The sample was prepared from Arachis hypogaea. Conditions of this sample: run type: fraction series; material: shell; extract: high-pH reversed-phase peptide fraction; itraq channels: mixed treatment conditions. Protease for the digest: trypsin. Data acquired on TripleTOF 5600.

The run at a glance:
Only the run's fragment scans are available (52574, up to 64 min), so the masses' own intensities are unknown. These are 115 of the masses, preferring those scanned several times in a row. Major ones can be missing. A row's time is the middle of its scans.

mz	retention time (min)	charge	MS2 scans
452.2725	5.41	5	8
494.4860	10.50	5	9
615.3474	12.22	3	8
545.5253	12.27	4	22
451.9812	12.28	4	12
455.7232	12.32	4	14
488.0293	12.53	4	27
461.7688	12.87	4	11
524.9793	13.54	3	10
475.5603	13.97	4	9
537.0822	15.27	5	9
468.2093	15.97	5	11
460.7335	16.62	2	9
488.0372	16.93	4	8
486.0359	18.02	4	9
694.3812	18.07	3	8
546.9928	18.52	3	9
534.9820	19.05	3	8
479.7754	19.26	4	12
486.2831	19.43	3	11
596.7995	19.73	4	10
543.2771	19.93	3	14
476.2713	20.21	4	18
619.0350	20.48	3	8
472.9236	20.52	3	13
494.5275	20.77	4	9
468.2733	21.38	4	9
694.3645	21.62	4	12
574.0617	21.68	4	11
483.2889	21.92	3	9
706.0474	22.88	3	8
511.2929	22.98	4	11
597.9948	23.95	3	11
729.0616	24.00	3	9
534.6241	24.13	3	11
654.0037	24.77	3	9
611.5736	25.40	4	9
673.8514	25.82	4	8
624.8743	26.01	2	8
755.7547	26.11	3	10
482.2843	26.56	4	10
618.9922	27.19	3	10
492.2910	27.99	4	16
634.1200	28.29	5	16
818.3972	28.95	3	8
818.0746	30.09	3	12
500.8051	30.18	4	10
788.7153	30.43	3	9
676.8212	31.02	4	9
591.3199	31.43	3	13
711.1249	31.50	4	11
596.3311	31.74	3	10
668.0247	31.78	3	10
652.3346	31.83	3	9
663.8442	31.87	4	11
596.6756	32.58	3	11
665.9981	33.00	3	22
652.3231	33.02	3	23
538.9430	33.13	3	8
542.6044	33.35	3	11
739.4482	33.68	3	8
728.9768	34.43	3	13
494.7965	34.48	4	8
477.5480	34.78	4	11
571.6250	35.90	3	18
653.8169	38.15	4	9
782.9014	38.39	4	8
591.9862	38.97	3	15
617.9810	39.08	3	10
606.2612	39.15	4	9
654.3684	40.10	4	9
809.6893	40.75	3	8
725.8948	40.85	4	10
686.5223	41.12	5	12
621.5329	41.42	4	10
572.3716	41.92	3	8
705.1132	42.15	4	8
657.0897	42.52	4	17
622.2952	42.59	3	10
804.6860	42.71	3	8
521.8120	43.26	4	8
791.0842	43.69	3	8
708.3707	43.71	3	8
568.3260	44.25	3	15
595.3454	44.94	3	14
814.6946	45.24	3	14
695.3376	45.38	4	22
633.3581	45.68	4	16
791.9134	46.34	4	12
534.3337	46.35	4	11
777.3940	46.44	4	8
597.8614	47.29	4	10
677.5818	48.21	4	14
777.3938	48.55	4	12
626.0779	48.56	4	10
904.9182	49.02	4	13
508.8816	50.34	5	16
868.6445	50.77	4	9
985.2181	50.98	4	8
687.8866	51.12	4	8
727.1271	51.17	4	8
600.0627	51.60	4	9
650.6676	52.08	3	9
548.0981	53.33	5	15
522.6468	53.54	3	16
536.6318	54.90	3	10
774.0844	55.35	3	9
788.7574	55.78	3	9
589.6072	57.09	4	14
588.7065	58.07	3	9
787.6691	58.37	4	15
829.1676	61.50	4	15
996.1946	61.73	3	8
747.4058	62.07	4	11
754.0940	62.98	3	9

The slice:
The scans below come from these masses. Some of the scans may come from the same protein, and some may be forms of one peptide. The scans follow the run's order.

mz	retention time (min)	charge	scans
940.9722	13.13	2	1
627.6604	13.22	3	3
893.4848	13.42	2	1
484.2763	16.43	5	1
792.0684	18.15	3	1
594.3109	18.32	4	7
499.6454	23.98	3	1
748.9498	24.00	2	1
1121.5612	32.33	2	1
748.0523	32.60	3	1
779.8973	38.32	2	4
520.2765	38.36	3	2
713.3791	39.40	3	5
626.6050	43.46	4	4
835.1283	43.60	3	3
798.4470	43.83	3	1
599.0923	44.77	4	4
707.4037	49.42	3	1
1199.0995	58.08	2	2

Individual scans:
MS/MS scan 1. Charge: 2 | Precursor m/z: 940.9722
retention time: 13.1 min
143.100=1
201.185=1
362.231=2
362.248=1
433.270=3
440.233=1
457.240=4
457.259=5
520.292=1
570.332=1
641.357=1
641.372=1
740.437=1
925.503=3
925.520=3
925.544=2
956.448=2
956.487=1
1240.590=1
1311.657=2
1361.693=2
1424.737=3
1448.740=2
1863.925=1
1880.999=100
Fragment ions:
y5 457.259
y6 570.332
y7 641.372
y8 740.437
y10 925.520
y14 1361.693
y15 1448.740
b1 362.231
b2 433.270
b7 956.448
b10 1240.590
b11 1311.657
b12 1424.737
y5-NH3 440.233
Likeliest peptide: (itraq8)-GASTGYDNAVALPAGGR
Posterior probability: 99%
Other candidates: none

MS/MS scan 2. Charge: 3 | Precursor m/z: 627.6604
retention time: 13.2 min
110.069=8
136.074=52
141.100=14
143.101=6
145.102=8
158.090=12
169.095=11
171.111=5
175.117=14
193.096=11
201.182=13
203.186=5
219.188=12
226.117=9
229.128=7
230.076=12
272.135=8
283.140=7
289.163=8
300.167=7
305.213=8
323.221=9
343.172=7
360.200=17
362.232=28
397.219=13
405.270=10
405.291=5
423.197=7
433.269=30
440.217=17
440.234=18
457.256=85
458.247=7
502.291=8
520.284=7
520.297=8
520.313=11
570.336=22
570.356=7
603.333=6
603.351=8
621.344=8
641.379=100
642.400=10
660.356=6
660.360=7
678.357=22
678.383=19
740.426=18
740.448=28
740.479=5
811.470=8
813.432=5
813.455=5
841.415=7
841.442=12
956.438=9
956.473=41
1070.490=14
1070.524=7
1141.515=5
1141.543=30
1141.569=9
Same neutral mass as scan 1, in a different charge state and at about the same time. The peaks in common include that scan's b1, b2, y5, y6, y7 and y8.
Fragment ions:
y1 175.117
y3 289.163
y4 360.200
y5 457.256
y5²⁺ 229.128
y6 570.336
y7 641.379
y8 740.448
y9 811.470
b1 362.232
b2 433.269
b3 520.297
b4 621.344
b5 678.383
b6 841.442
b7 956.473
b8 1070.490
b9 1141.543
y1-NH3 158.090
y3-NH3 272.135
y4-NH3 343.172
y5-NH3 440.217
b3-H2O 502.291
b4-H2O 603.333
b5-H2O 660.360
a2 405.270
internal-PA 169.095
internal-AV 171.111
internal-PAG 226.117
internal-DN 230.076
internal-PAGG 283.140
Y immonium 136.074
tag ion 305.213
Likeliest peptide: (itraq8)-GASTGYDNAVALPAGGR
Posterior probability: 99%
Other candidates: none

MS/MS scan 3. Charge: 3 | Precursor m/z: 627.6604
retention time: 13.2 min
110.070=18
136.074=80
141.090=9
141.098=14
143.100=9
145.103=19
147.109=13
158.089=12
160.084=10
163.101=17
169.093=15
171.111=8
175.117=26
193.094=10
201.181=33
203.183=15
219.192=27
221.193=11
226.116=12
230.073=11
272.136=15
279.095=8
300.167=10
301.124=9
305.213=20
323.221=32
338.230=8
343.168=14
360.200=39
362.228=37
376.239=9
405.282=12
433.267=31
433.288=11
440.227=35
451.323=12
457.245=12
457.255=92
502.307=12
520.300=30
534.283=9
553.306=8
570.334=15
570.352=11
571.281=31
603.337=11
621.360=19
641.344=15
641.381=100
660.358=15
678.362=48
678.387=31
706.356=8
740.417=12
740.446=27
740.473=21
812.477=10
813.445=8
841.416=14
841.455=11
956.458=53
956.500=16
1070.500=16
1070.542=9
The same precursor as scan 2 and at about the same time. Recurring here: scan 2's b7, b8, y1, y4, y5, y6, y7 and y8.
Fragment ions:
y1 175.117
y4 360.200
y5 457.255
y6 570.334
y7 641.381
y8 740.446
b1 362.228
b2 433.267
b3 520.300
b4 621.360
b5 678.362
b7 956.458
b8 1070.500
y1-NH3 158.089
y3-NH3 272.136
y4-NH3 343.168
y5-NH3 440.227
y6-NH3 553.306
b4-H2O 603.337
b5-H2O 660.358
a2 405.282
internal-AV 171.111
internal-PAG 226.116
internal-YD 279.095
Y immonium 136.074
tag ion 305.213
Likeliest peptide: (itraq8)-GASTGYDNAVALPAGGR
Posterior probability: 99%
Other candidates: none

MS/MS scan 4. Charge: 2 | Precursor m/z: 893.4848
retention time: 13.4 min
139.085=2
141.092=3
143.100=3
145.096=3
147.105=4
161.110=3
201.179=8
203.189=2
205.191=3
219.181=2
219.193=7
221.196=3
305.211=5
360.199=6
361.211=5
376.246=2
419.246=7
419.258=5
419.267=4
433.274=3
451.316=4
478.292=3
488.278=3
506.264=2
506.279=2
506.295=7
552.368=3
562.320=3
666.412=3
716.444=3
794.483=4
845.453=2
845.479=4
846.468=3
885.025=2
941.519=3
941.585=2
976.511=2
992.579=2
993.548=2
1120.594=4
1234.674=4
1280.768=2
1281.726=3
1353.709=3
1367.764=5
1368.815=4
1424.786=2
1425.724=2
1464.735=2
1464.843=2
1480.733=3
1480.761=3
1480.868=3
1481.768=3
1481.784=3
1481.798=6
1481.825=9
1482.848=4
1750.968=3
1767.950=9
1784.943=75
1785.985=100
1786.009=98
Fragment ions:
y1 451.316
y2 552.368
y3 666.412
y4 794.483
y5 941.519
y9 1367.764
b1 419.258
b2 506.295
b5 845.479
b7 1120.594
b2-H2O 488.278
a2 478.292
precursor 1786.009
Likeliest peptide: (itraq8)-NSPLEFQNTK(itraq8)
Posterior probability: 90%
Other candidates: none

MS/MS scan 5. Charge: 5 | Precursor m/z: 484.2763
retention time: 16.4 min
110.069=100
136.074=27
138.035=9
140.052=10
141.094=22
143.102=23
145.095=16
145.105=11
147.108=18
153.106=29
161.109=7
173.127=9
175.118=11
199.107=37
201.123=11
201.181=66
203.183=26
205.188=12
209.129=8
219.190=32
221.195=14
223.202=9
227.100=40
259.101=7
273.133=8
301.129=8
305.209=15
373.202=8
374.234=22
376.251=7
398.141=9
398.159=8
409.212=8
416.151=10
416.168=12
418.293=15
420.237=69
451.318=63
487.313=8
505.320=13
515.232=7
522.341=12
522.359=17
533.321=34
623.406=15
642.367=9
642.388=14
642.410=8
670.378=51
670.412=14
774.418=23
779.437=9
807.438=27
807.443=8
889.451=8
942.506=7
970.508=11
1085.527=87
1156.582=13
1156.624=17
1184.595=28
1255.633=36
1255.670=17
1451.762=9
Fragment ions:
y1 451.318
y2 522.359
y3 623.406
b1 420.237
b2 533.321
b3 670.378
b4 807.443
b5 970.508
b6 1085.527
b7 1184.595
b8 1255.633
b10-H2O 1451.762
a2 505.320
a3 642.388
a5 942.506
internal-VT-CO 173.127
internal-TP 199.107
internal-VT 201.123
internal-PE 227.100
internal-HY-CO 273.133
internal-HY 301.129
H immonium 110.069
Y immonium 136.074
tag ion 305.209
Likeliest peptide: (itraq8)-DLHHYDVAITPEVTAK(itraq8)
Posterior probability: 99%
Other candidates: none

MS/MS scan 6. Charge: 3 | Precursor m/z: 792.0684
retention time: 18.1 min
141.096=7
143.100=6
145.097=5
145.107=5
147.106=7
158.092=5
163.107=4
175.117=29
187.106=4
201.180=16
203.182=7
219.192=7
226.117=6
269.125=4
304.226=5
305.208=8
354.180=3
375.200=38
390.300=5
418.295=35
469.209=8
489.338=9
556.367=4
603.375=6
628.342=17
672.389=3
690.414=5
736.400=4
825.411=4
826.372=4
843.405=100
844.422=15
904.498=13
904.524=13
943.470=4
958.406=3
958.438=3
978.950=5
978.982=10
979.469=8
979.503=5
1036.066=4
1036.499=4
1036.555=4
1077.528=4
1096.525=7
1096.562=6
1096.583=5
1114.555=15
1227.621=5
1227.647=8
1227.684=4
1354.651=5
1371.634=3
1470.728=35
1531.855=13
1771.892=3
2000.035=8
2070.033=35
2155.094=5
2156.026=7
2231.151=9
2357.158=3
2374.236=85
Fragment ions:
y1 175.117
y3 375.200
y7 843.405
y8 958.438
y10 1227.621
y12 1371.634
y13 1470.728
y16 1771.892
y17²⁺ 943.470
y18²⁺ 978.982
b1 418.295
b2 489.338
b3 603.375
b4 690.414
b6 904.498
b12 1531.855
b16 2000.035
b17²⁺ 1036.066
y1-NH3 158.092
y7-NH3 826.372
y9-H2O 1096.525
y12-NH3 1354.651
b4-H2O 672.389
a1 390.300
precursor 2374.236
internal-PQQ 354.180
internal-DPQQ 469.209
Likeliest peptide: (itraq8)-LANSVDVGSLRDPQQDAER
Posterior probability: 99%
Other candidates: none

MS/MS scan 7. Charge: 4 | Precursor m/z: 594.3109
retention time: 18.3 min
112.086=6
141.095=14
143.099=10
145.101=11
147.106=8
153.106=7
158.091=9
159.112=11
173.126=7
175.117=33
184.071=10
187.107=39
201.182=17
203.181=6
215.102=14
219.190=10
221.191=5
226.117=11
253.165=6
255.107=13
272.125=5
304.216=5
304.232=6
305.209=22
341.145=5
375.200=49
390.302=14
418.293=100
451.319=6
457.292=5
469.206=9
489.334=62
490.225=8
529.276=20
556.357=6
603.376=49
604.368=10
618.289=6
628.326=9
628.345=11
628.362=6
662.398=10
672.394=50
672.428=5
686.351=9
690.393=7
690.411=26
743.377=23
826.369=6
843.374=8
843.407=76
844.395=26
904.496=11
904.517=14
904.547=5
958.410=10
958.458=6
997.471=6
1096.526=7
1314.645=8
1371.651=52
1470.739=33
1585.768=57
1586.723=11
The same neutral mass as scan 6, at another charge and at about the same time. Recurring here: scan 6's b3, b4, b6, y1, y3, y7, y12 and y13.
Fragment ions:
y1 175.117
y3 375.200
y4 490.225
y5 618.289
y7 843.407
y8 958.410
y11 1314.645
y12 1371.651
y13 1470.739
y14 1585.768
b1 418.293
b2 489.334
b3 603.376
b4 690.411
b6 904.496
y1-NH3 158.091
y7-NH3 826.369
y9-H2O 1096.526
b4-H2O 672.394
a1 390.302
internal-SV-CO 159.112
internal-SV 187.107
internal-VD 215.102
internal-PQ 226.117
internal-DVG 272.125
internal-DPQ 341.145
internal-DPQQ 469.206
R-NH3 immonium 112.086
Likeliest peptide: (itraq8)-LANSVDVGSLRDPQQDAER
Posterior probability: 99%
Other candidates: none

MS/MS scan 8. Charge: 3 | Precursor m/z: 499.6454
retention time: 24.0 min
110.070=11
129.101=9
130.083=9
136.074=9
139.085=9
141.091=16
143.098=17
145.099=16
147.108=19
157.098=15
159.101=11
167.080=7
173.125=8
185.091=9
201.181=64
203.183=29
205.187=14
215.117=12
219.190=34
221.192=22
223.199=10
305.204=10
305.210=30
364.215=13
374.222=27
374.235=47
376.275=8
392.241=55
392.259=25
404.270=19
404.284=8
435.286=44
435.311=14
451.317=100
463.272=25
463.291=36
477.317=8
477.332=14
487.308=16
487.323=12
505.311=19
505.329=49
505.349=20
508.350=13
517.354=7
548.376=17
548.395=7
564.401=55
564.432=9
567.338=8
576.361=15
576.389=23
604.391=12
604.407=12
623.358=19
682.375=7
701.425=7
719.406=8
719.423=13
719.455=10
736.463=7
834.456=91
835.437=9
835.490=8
Fragment ions:
y1 451.317
y2 564.401
b1 392.241
b2 505.329
b3 604.391
b4 719.423
b5 834.456
b2-H2O 487.323
b4-H2O 701.425
a2 477.332
tag ion 305.210
Likeliest peptide: (itraq8)-SLVDDVLK(itraq8)
Posterior probability: 99%
Other candidates: none

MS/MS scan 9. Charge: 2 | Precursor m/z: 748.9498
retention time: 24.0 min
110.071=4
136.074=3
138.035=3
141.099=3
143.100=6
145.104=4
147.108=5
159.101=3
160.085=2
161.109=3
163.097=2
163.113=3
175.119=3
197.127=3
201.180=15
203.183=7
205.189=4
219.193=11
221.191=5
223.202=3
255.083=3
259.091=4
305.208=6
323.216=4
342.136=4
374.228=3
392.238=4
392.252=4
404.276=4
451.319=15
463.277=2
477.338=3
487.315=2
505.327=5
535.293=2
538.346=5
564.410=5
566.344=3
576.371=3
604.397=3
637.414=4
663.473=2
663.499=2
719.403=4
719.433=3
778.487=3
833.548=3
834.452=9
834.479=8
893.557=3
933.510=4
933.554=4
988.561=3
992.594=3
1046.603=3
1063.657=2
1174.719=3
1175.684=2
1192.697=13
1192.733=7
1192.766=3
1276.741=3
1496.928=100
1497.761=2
Same neutral mass as scan 8, in a different charge state and at about the same time. Recurring here: that scan's b1, b2, b3, b4, b5, y1 and y2.
Fragment ions:
y1 451.319
y2 564.410
y3 663.473
y4 778.487
y6 992.594
b1 392.238
b2 505.327
b3 604.397
b4 719.433
b5 834.452
b6 933.510
b7 1046.603
b2-H2O 487.315
a2 477.338
Likeliest peptide: (itraq8)-SLVDDVLK(itraq8)
Posterior probability: 99%
Other candidates: none

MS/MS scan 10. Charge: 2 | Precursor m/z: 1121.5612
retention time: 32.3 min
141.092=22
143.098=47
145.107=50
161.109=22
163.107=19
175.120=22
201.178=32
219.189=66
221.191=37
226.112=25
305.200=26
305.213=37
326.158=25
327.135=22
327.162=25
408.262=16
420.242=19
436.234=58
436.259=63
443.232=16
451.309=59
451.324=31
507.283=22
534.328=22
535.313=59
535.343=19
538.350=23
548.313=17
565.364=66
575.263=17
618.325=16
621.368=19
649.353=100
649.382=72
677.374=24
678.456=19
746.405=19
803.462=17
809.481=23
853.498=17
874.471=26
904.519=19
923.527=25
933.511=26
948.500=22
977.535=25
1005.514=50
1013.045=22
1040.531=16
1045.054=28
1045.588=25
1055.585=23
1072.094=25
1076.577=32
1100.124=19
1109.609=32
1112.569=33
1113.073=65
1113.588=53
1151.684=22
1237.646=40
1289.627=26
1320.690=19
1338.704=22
Fragment ions:
y1 451.324
y2 565.364
y3 678.456
y4 809.481
y5 923.527
y6 1109.609
y8 1237.646
b1 436.259
b2 535.313
b3 649.353
b4 746.405
b5 874.471
b6 1005.514
a1 408.262
a3 621.368
precursor-H2O²⁺ 1112.569
precursor-NH3²⁺ 1113.073
tag ion 305.213
Likeliest peptide: (itraq8)-MVNPQMGAWNMINK(itraq8)
Posterior probability: 99%
Other candidates: none

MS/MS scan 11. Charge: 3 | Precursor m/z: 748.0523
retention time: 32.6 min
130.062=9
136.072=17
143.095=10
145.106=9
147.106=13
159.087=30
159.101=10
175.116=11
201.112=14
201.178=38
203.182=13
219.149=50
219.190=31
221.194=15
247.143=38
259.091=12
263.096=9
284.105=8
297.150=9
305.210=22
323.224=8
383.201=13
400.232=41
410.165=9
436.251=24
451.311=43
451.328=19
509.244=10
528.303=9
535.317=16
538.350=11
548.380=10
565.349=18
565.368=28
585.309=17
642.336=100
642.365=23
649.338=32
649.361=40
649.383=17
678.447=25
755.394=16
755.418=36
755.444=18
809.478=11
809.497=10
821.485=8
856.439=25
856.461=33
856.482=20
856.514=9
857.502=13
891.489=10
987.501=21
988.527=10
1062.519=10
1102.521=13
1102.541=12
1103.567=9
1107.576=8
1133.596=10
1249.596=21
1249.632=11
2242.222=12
Same neutral mass as scan 10, in a different charge state and at about the same time. The peaks in common include that scan's b1, b2, b3, y2, y3 and y4.
Fragment ions:
y1 451.311
y2 565.368
y3 678.447
y4 809.478
b1 436.251
b2 535.317
b3 649.361
b7 1062.519
b8 1133.596
b5-H2O 856.461
b6-H2O 987.501
tag ion 305.210
Likeliest peptide: (itraq8)-MVNPQMGAWNMINK(itraq8)
Posterior probability: 99%
Other candidates: none

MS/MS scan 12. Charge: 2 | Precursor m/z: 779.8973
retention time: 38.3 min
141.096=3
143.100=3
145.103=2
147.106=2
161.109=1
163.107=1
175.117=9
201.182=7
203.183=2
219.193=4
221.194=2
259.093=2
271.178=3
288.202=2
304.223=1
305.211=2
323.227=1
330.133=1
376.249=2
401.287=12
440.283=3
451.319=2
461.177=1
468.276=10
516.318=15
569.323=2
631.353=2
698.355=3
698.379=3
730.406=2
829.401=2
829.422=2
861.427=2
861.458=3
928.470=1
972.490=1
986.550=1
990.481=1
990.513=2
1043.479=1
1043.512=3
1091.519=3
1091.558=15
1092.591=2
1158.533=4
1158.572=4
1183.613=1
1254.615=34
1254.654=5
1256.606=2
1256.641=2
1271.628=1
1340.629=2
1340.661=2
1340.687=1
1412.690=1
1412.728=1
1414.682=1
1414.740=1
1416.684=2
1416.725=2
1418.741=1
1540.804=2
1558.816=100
Fragment ions:
y1 175.117
y2 288.202
y3 401.287
y4 516.318
y5 631.353
y6 730.406
y7 861.458
y8 990.481
y9 1091.558
b1 468.276
b2 569.323
b3 698.355
b4 829.401
b5 928.470
b6 1043.512
b7 1158.533
b8 1271.628
y2-NH3 271.178
y8-H2O 972.490
a1 440.283
precursor 1558.816
internal-VDD 330.133
tag ion 305.211
Likeliest peptide: (itraq8)-YTEMVDDIIR
Posterior probability: 99%
Other candidates: none

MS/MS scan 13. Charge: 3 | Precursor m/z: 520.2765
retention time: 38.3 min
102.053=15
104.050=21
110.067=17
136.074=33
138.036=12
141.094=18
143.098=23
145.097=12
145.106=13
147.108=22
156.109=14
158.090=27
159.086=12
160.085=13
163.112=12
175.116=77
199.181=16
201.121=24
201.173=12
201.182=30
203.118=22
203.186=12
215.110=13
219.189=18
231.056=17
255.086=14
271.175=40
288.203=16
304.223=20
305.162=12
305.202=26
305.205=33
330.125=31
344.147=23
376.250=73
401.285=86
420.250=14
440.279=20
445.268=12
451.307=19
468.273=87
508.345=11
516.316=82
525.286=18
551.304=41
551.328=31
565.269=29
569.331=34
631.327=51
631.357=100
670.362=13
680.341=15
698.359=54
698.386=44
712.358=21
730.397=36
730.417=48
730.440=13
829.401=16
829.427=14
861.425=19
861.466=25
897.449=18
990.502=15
The same neutral mass as scan 12, in a different charge state and at about the same time. Recurring here: that scan's b4, y1, y2, y3, y4, y6, y7 and y8.
Fragment ions:
y1 175.116
y2 288.203
y3 401.285
y4 516.316
y6 730.417
y7 861.466
y8 990.502
b1 468.273
b2 569.331
b3 698.359
b4 829.401
y1-NH3 158.090
y2-NH3 271.175
b2-H2O 551.304
a1 440.279
a3 670.362
internal-DDI 344.147
M immonium 104.050
Y immonium 136.074
Likeliest peptide: (itraq8)-YTEMVDDIIR
Posterior probability: 99%
Other candidates: none

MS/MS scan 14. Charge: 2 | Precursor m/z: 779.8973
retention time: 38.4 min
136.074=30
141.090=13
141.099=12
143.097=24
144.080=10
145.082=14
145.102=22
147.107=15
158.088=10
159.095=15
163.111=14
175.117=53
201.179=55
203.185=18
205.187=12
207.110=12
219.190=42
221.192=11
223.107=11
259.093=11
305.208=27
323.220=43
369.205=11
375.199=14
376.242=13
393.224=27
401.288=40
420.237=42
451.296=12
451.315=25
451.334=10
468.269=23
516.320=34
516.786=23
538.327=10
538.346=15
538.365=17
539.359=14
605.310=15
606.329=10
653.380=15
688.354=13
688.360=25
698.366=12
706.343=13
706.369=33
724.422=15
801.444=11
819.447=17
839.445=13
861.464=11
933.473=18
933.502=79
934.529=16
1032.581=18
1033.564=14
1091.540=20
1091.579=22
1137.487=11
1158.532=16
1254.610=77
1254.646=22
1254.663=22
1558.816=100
Same precursor as scan 12 and at about the same time. Recurring here: scan 12's b1, b3, b7, y1, y3, y4, y7 and y9.
Fragment ions:
y1 175.117
y3 401.288
y4 516.320
y7 861.464
y9 1091.540
b1 468.269
b3 698.366
b7 1158.532
precursor 1558.816
Y immonium 136.074
Likeliest peptide: (itraq8)-YTEMVDDIIR
Posterior probability: 99%
Other candidates: none

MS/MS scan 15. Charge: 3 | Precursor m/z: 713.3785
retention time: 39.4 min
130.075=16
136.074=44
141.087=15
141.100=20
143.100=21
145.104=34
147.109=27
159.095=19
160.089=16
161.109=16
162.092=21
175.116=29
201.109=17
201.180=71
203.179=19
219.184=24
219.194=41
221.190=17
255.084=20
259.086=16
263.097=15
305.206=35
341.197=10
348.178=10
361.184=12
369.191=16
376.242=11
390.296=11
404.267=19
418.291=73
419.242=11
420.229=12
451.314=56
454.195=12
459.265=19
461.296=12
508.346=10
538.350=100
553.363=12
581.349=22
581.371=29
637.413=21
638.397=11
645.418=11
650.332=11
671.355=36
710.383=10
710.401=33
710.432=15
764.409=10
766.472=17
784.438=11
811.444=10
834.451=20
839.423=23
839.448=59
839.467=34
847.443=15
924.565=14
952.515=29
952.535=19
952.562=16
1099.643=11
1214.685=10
Fragment ions:
y1 451.314
y2 538.350
y3 637.413
y4 766.472
b1 418.291
b2 581.349
b3 710.401
b4 839.448
b5 952.535
a1 390.296
a2 553.363
a4 811.444
Y immonium 136.074
Likeliest peptide: (itraq8)-LYEELFDGTEVSK(itraq8)
Posterior probability: 99%
Other candidates: none

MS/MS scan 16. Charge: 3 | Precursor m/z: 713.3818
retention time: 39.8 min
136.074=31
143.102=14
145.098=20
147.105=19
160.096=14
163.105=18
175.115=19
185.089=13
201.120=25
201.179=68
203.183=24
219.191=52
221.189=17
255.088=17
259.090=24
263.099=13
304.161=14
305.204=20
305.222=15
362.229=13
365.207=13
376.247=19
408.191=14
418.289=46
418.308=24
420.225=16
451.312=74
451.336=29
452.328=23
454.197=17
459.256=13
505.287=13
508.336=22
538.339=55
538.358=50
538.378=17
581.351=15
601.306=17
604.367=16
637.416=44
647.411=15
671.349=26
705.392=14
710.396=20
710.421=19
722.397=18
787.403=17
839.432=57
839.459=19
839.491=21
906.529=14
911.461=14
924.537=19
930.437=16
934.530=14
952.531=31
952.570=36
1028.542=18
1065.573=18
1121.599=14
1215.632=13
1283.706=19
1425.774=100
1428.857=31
The same precursor as scan 15 and at about the same time. Shared peaks include that scan's b1, b2, b3, b4, b5, y1, y2 and y3.
Fragment ions:
y1 451.312
y2 538.358
y3 637.416
y6 924.537
b1 418.289
b2 581.351
b3 710.396
b4 839.432
b5 952.531
y6-H2O 906.529
b5-H2O 934.530
Y immonium 136.074
Likeliest peptide: (itraq8)-LYEELFDGTEVSK(itraq8)
Posterior probability: 99%
Other candidates: none

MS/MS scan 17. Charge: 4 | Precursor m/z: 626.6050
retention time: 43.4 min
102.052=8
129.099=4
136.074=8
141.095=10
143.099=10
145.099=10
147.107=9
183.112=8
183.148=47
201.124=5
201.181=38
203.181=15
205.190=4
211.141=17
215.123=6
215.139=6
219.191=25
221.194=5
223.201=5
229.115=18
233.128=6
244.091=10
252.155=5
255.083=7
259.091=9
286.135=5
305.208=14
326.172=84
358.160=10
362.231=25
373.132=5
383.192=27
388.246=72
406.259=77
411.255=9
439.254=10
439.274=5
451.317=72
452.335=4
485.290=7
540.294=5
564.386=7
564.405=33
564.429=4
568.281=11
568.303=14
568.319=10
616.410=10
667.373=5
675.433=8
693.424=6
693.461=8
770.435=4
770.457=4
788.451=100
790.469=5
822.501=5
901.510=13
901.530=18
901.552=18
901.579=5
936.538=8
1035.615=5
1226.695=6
Fragment ions:
y1 451.317
y2 564.405
y4 822.501
y5 936.538
y6 1035.615
b1 406.259
b5 788.451
b6 901.530
b9 1226.695
y3-H2O 675.433
b5-H2O 770.435
internal-DLP 326.172
internal-DLE 358.160
internal-PIGD 383.192
internal-DLPI 439.254
internal-PIDLE 568.303
internal-PIDLEV 667.373
Likeliest peptide: (itraq8)-TPIGDLPIDLEVNEELK(itraq8)
Posterior probability: 99%
Other candidates: none

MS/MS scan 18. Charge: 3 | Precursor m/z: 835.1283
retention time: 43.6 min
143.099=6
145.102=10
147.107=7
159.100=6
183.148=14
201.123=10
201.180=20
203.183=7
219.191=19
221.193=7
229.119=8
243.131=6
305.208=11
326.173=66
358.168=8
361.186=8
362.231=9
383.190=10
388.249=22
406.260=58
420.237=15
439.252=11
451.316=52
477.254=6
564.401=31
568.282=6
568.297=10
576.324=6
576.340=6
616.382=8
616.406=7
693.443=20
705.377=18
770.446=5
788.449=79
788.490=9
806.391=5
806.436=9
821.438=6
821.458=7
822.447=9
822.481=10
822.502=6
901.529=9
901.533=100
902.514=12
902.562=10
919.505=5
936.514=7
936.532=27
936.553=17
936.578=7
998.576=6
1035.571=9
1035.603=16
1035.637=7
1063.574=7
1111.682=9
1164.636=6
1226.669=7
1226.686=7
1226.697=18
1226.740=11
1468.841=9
The same neutral mass as scan 17, at another charge and at about the same time. Recurring here: scan 17's b1, b5, b6, b9, y1, y2, y5 and y6.
Fragment ions:
y1 451.316
y2 564.401
y3 693.443
y4 822.481
y5 936.532
y6 1035.603
y7 1164.636
b1 406.260
b3 616.406
b5 788.449
b6 901.529
b7 998.576
b8 1111.682
b9 1226.697
b11 1468.841
y5-NH3 919.505
b5-H2O 770.446
internal-DLP 326.173
internal-PIGD 383.190
internal-DLPI 439.252
internal-PIDLE 568.297
Likeliest peptide: (itraq8)-TPIGDLPIDLEVNEELK(itraq8)
Posterior probability: 99%
Other candidates: none

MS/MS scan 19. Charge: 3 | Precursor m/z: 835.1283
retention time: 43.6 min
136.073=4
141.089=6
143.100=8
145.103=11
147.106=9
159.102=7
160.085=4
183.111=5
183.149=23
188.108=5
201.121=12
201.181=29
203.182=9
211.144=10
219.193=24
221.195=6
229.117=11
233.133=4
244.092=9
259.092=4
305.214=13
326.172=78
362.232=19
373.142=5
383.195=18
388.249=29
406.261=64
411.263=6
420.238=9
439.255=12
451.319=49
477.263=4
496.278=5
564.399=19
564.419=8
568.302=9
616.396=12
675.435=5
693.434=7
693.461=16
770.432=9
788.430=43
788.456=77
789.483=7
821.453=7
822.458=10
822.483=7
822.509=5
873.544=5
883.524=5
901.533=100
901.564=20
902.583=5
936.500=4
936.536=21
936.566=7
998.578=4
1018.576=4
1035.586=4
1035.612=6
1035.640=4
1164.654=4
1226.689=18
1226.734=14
Same precursor as scan 18 and at about the same time. Shared peaks include scan 18's b9, y1, y2, y3, y4, y5, y6 and y7.
Fragment ions:
y1 451.319
y2 564.399
y3 693.434
y4 822.483
y5 936.536
y6 1035.586
y7 1164.654
b1 406.261
b3 616.396
b5 788.456
b6 901.533
b7 998.578
b9 1226.689
y3-H2O 675.435
y6-NH3 1018.576
b5-H2O 770.432
b6-H2O 883.524
internal-PI-CO 183.149
internal-DL-CO 201.121
internal-PI 211.144
internal-DL 229.117
internal-NE 244.092
internal-EE 259.092
internal-DLP 326.172
internal-PIGD 383.195
internal-DLPI 439.255
internal-PIGDL 496.278
tag ion 305.214
Likeliest peptide: (itraq8)-TPIGDLPIDLEVNEELK(itraq8)
Posterior probability: 99%
Other candidates: none

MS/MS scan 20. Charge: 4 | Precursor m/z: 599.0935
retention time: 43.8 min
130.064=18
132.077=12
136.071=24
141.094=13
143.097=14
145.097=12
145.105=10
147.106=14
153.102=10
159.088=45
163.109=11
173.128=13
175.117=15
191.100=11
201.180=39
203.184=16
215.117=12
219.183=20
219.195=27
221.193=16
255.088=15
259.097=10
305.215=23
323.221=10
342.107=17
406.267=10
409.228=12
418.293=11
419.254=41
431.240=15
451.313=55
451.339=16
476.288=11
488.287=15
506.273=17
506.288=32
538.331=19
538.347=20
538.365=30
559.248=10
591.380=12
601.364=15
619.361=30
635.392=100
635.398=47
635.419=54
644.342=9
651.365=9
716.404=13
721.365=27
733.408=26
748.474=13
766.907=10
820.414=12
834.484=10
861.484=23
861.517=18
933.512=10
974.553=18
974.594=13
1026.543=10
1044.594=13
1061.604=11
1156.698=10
Fragment ions:
y1 451.313
y2 538.347
y3 635.398
y4 748.474
b1 419.254
b2 506.288
b3 619.361
b4 733.408
b5 861.484
b6 974.553
b7 1061.604
b3-H2O 601.364
a3 591.380
W immonium 159.088
Likeliest peptide: (itraq8)-NSLNQISLWDGIIPSK(itraq8)
Posterior probability: 99%
Other candidates: none

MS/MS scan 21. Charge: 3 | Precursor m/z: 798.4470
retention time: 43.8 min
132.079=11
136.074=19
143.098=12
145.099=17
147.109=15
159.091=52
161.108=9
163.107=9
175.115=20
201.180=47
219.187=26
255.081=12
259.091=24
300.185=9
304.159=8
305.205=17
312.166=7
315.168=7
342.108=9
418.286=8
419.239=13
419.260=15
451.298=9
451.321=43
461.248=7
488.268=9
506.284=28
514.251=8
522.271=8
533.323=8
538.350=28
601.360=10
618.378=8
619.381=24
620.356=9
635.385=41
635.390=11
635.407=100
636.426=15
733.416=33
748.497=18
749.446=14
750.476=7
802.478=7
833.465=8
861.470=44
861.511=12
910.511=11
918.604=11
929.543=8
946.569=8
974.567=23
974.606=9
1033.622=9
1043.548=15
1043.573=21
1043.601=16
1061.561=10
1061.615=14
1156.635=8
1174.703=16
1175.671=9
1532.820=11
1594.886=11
Same neutral mass as scan 20, at another charge and at about the same time. Shared peaks include that scan's b2, b4, b5, b6, b7, y1, y2 and y3.
Fragment ions:
y1 451.321
y2 538.350
y3 635.407
y4 748.497
y6 918.604
y7 1033.622
b1 419.260
b2 506.284
b3 619.381
b4 733.416
b5 861.470
b6 974.567
b7 1061.615
b8 1174.703
b11 1532.820
y3-NH3 618.378
y6-NH3²⁺ 451.298
b2-H2O 488.268
b3-H2O 601.360
b7-H2O 1043.573
a6 946.569
internal-SLN 315.168
W immonium 159.091
Likeliest peptide: (itraq8)-NSLNQISLWDGIIPSK(itraq8)
Posterior probability: 99%
Other candidates: none

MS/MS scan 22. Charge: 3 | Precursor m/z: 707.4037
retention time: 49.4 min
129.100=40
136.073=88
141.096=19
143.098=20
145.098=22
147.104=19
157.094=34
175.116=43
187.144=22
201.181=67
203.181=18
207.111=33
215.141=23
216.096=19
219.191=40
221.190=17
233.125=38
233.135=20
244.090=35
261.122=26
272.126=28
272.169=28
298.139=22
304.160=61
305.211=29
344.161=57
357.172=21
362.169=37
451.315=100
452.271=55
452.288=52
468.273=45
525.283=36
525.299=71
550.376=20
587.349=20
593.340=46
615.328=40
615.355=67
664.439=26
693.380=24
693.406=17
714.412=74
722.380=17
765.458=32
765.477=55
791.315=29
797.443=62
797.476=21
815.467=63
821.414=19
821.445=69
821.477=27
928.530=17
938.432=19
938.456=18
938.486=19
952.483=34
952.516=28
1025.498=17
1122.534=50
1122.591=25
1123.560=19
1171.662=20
Fragment ions:
y1 451.315
y2 550.376
y3 664.439
y4 765.477
b1 452.288
b2 615.355
b3 714.412
b4 815.467
b5 928.530
b4-H2O 797.443
a2 587.349
Y immonium 136.073
tag ion 305.211
Likeliest peptide: (itraq8)-FYVTLQDAITNVK(itraq8)
Posterior probability: 99%
Other candidates: none
Looks chimeric with: (itraq8)-YGPAQMPYTLLYPSSEEGLTFR/4 at m/z 706.85, with b2 525.299, y5 593.340, y6 722.380, b5 821.445, y8 938.456, b6 952.483

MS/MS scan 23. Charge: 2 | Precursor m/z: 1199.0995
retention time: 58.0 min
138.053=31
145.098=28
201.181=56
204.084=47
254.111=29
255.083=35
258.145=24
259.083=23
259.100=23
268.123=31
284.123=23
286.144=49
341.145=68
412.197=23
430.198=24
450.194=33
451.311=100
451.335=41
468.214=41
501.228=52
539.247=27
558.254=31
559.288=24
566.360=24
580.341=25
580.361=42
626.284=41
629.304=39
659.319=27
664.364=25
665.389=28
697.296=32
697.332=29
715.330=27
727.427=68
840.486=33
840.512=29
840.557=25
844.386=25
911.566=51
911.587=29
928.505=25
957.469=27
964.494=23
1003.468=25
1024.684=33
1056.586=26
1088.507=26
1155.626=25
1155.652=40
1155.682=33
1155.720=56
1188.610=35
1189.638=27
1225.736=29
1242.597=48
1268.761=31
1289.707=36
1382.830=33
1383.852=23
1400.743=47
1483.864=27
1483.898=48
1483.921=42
Fragment ions:
y1 451.311
y2 580.361
y3 727.427
y4 840.512
y5 911.566
y7 1155.682
y8 1268.761
y10 1483.864
y18²⁺ 1056.586
b3 286.144
b8 715.330
b14 1242.597
b6-H2O 539.247
b7-H2O 626.284
a3 258.145
internal-PSSSA 430.198
internal-PSSSAA 501.228
Likeliest peptide: (ac)-AATPSSSAAGATNIMLAIFEK(itraq8)
Posterior probability: 99%
Other candidates: none

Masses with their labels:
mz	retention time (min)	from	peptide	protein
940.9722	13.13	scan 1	(itraq8)-GASTGYDNAVALPAGGR	33 kDa subunit of oxygen evolving system of photosystem II (A0A445C3D7)
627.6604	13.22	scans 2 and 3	(itraq8)-GASTGYDNAVALPAGGR	33 kDa subunit of oxygen evolving system of photosystem II (A0A445C3D7)
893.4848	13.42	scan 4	(itraq8)-NSPLEFQNTK(itraq8)	33 kDa subunit of oxygen evolving system of photosystem II (A0A445C3D7)
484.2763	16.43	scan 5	(itraq8)-DLHHYDVAITPEVTAK(itraq8)	Protein argonaute (A0A445AA76)
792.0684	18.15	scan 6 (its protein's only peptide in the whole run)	(itraq8)-LANSVDVGSLRDPQQDAER	quinol--cytochrome-c reductase (A0A444YS04) (rests on one peptide)
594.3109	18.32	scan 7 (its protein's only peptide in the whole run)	(itraq8)-LANSVDVGSLRDPQQDAER	quinol--cytochrome-c reductase (A0A444YS04) (rests on one peptide)
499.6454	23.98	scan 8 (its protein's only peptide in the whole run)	(itraq8)-SLVDDVLK(itraq8)	Probable voltage-gated potassium channel subunit beta (A0A445AHB6) (rests on one peptide)
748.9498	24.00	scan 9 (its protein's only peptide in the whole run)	(itraq8)-SLVDDVLK(itraq8)	Probable voltage-gated potassium channel subunit beta (A0A445AHB6) (rests on one peptide)
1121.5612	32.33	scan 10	(itraq8)-MVNPQMGAWNMINK(itraq8)	Protein argonaute (A0A445AA76)
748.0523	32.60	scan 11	(itraq8)-MVNPQMGAWNMINK(itraq8)	Protein argonaute (A0A445AA76)
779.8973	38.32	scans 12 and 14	(itraq8)-YTEMVDDIIR	BRO1 domain-containing protein (A0A445BEV0)
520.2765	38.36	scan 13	(itraq8)-YTEMVDDIIR	BRO1 domain-containing protein (A0A445BEV0)
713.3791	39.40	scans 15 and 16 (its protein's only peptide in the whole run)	(itraq8)-LYEELFDGTEVSK(itraq8)	Alpha-ketoglutarate-dependent dioxygenase AlkB-like domain-containing protein (A0A444ZST5) (rests on one peptide)
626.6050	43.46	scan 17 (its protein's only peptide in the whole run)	(itraq8)-TPIGDLPIDLEVNEELK(itraq8)	Protein MEMO1 (A0A444XX95) (rests on one peptide)
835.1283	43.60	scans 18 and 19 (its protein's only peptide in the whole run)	(itraq8)-TPIGDLPIDLEVNEELK(itraq8)	Protein MEMO1 (A0A444XX95) (rests on one peptide)
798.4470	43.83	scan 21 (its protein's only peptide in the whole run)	(itraq8)-NSLNQISLWDGIIPSK(itraq8)	Signal peptidase complex subunit 3 (A0A445CNK8) (rests on one peptide)
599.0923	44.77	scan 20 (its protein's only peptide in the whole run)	(itraq8)-NSLNQISLWDGIIPSK(itraq8)	Signal peptidase complex subunit 3 (A0A445CNK8) (rests on one peptide)
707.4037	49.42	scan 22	(itraq8)-FYVTLQDAITNVK(itraq8)	BRO1 domain-containing protein (A0A445BEV0)
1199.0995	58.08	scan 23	(ac)-AATPSSSAAGATNIMLAIFEK(itraq8)	BRO1 domain-containing protein (A0A445BEV0)

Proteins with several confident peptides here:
- Scans 1, 2, 3 and 4: 2 peptides of 33 kDa subunit of oxygen evolving system of photosystem II (Ahy_A07g031238, A0A445C3D7). These scans cover residues 356-365 and 451-467 of its 536 residues.
- Scans 5, 10 and 11: 2 peptides of Protein argonaute (Ahy_B03g068595, A0A445AA76). These scans cover residues 138-153 and 521-534 of its 968 residues.
- Scans 12, 13, 14, 22 and 23: 3 peptides of BRO1 domain-containing protein (Ahy_A09g042126, A0A445BEV0). These scans cover residues 2-22, 387-396 and 729-741 of its 905 residues.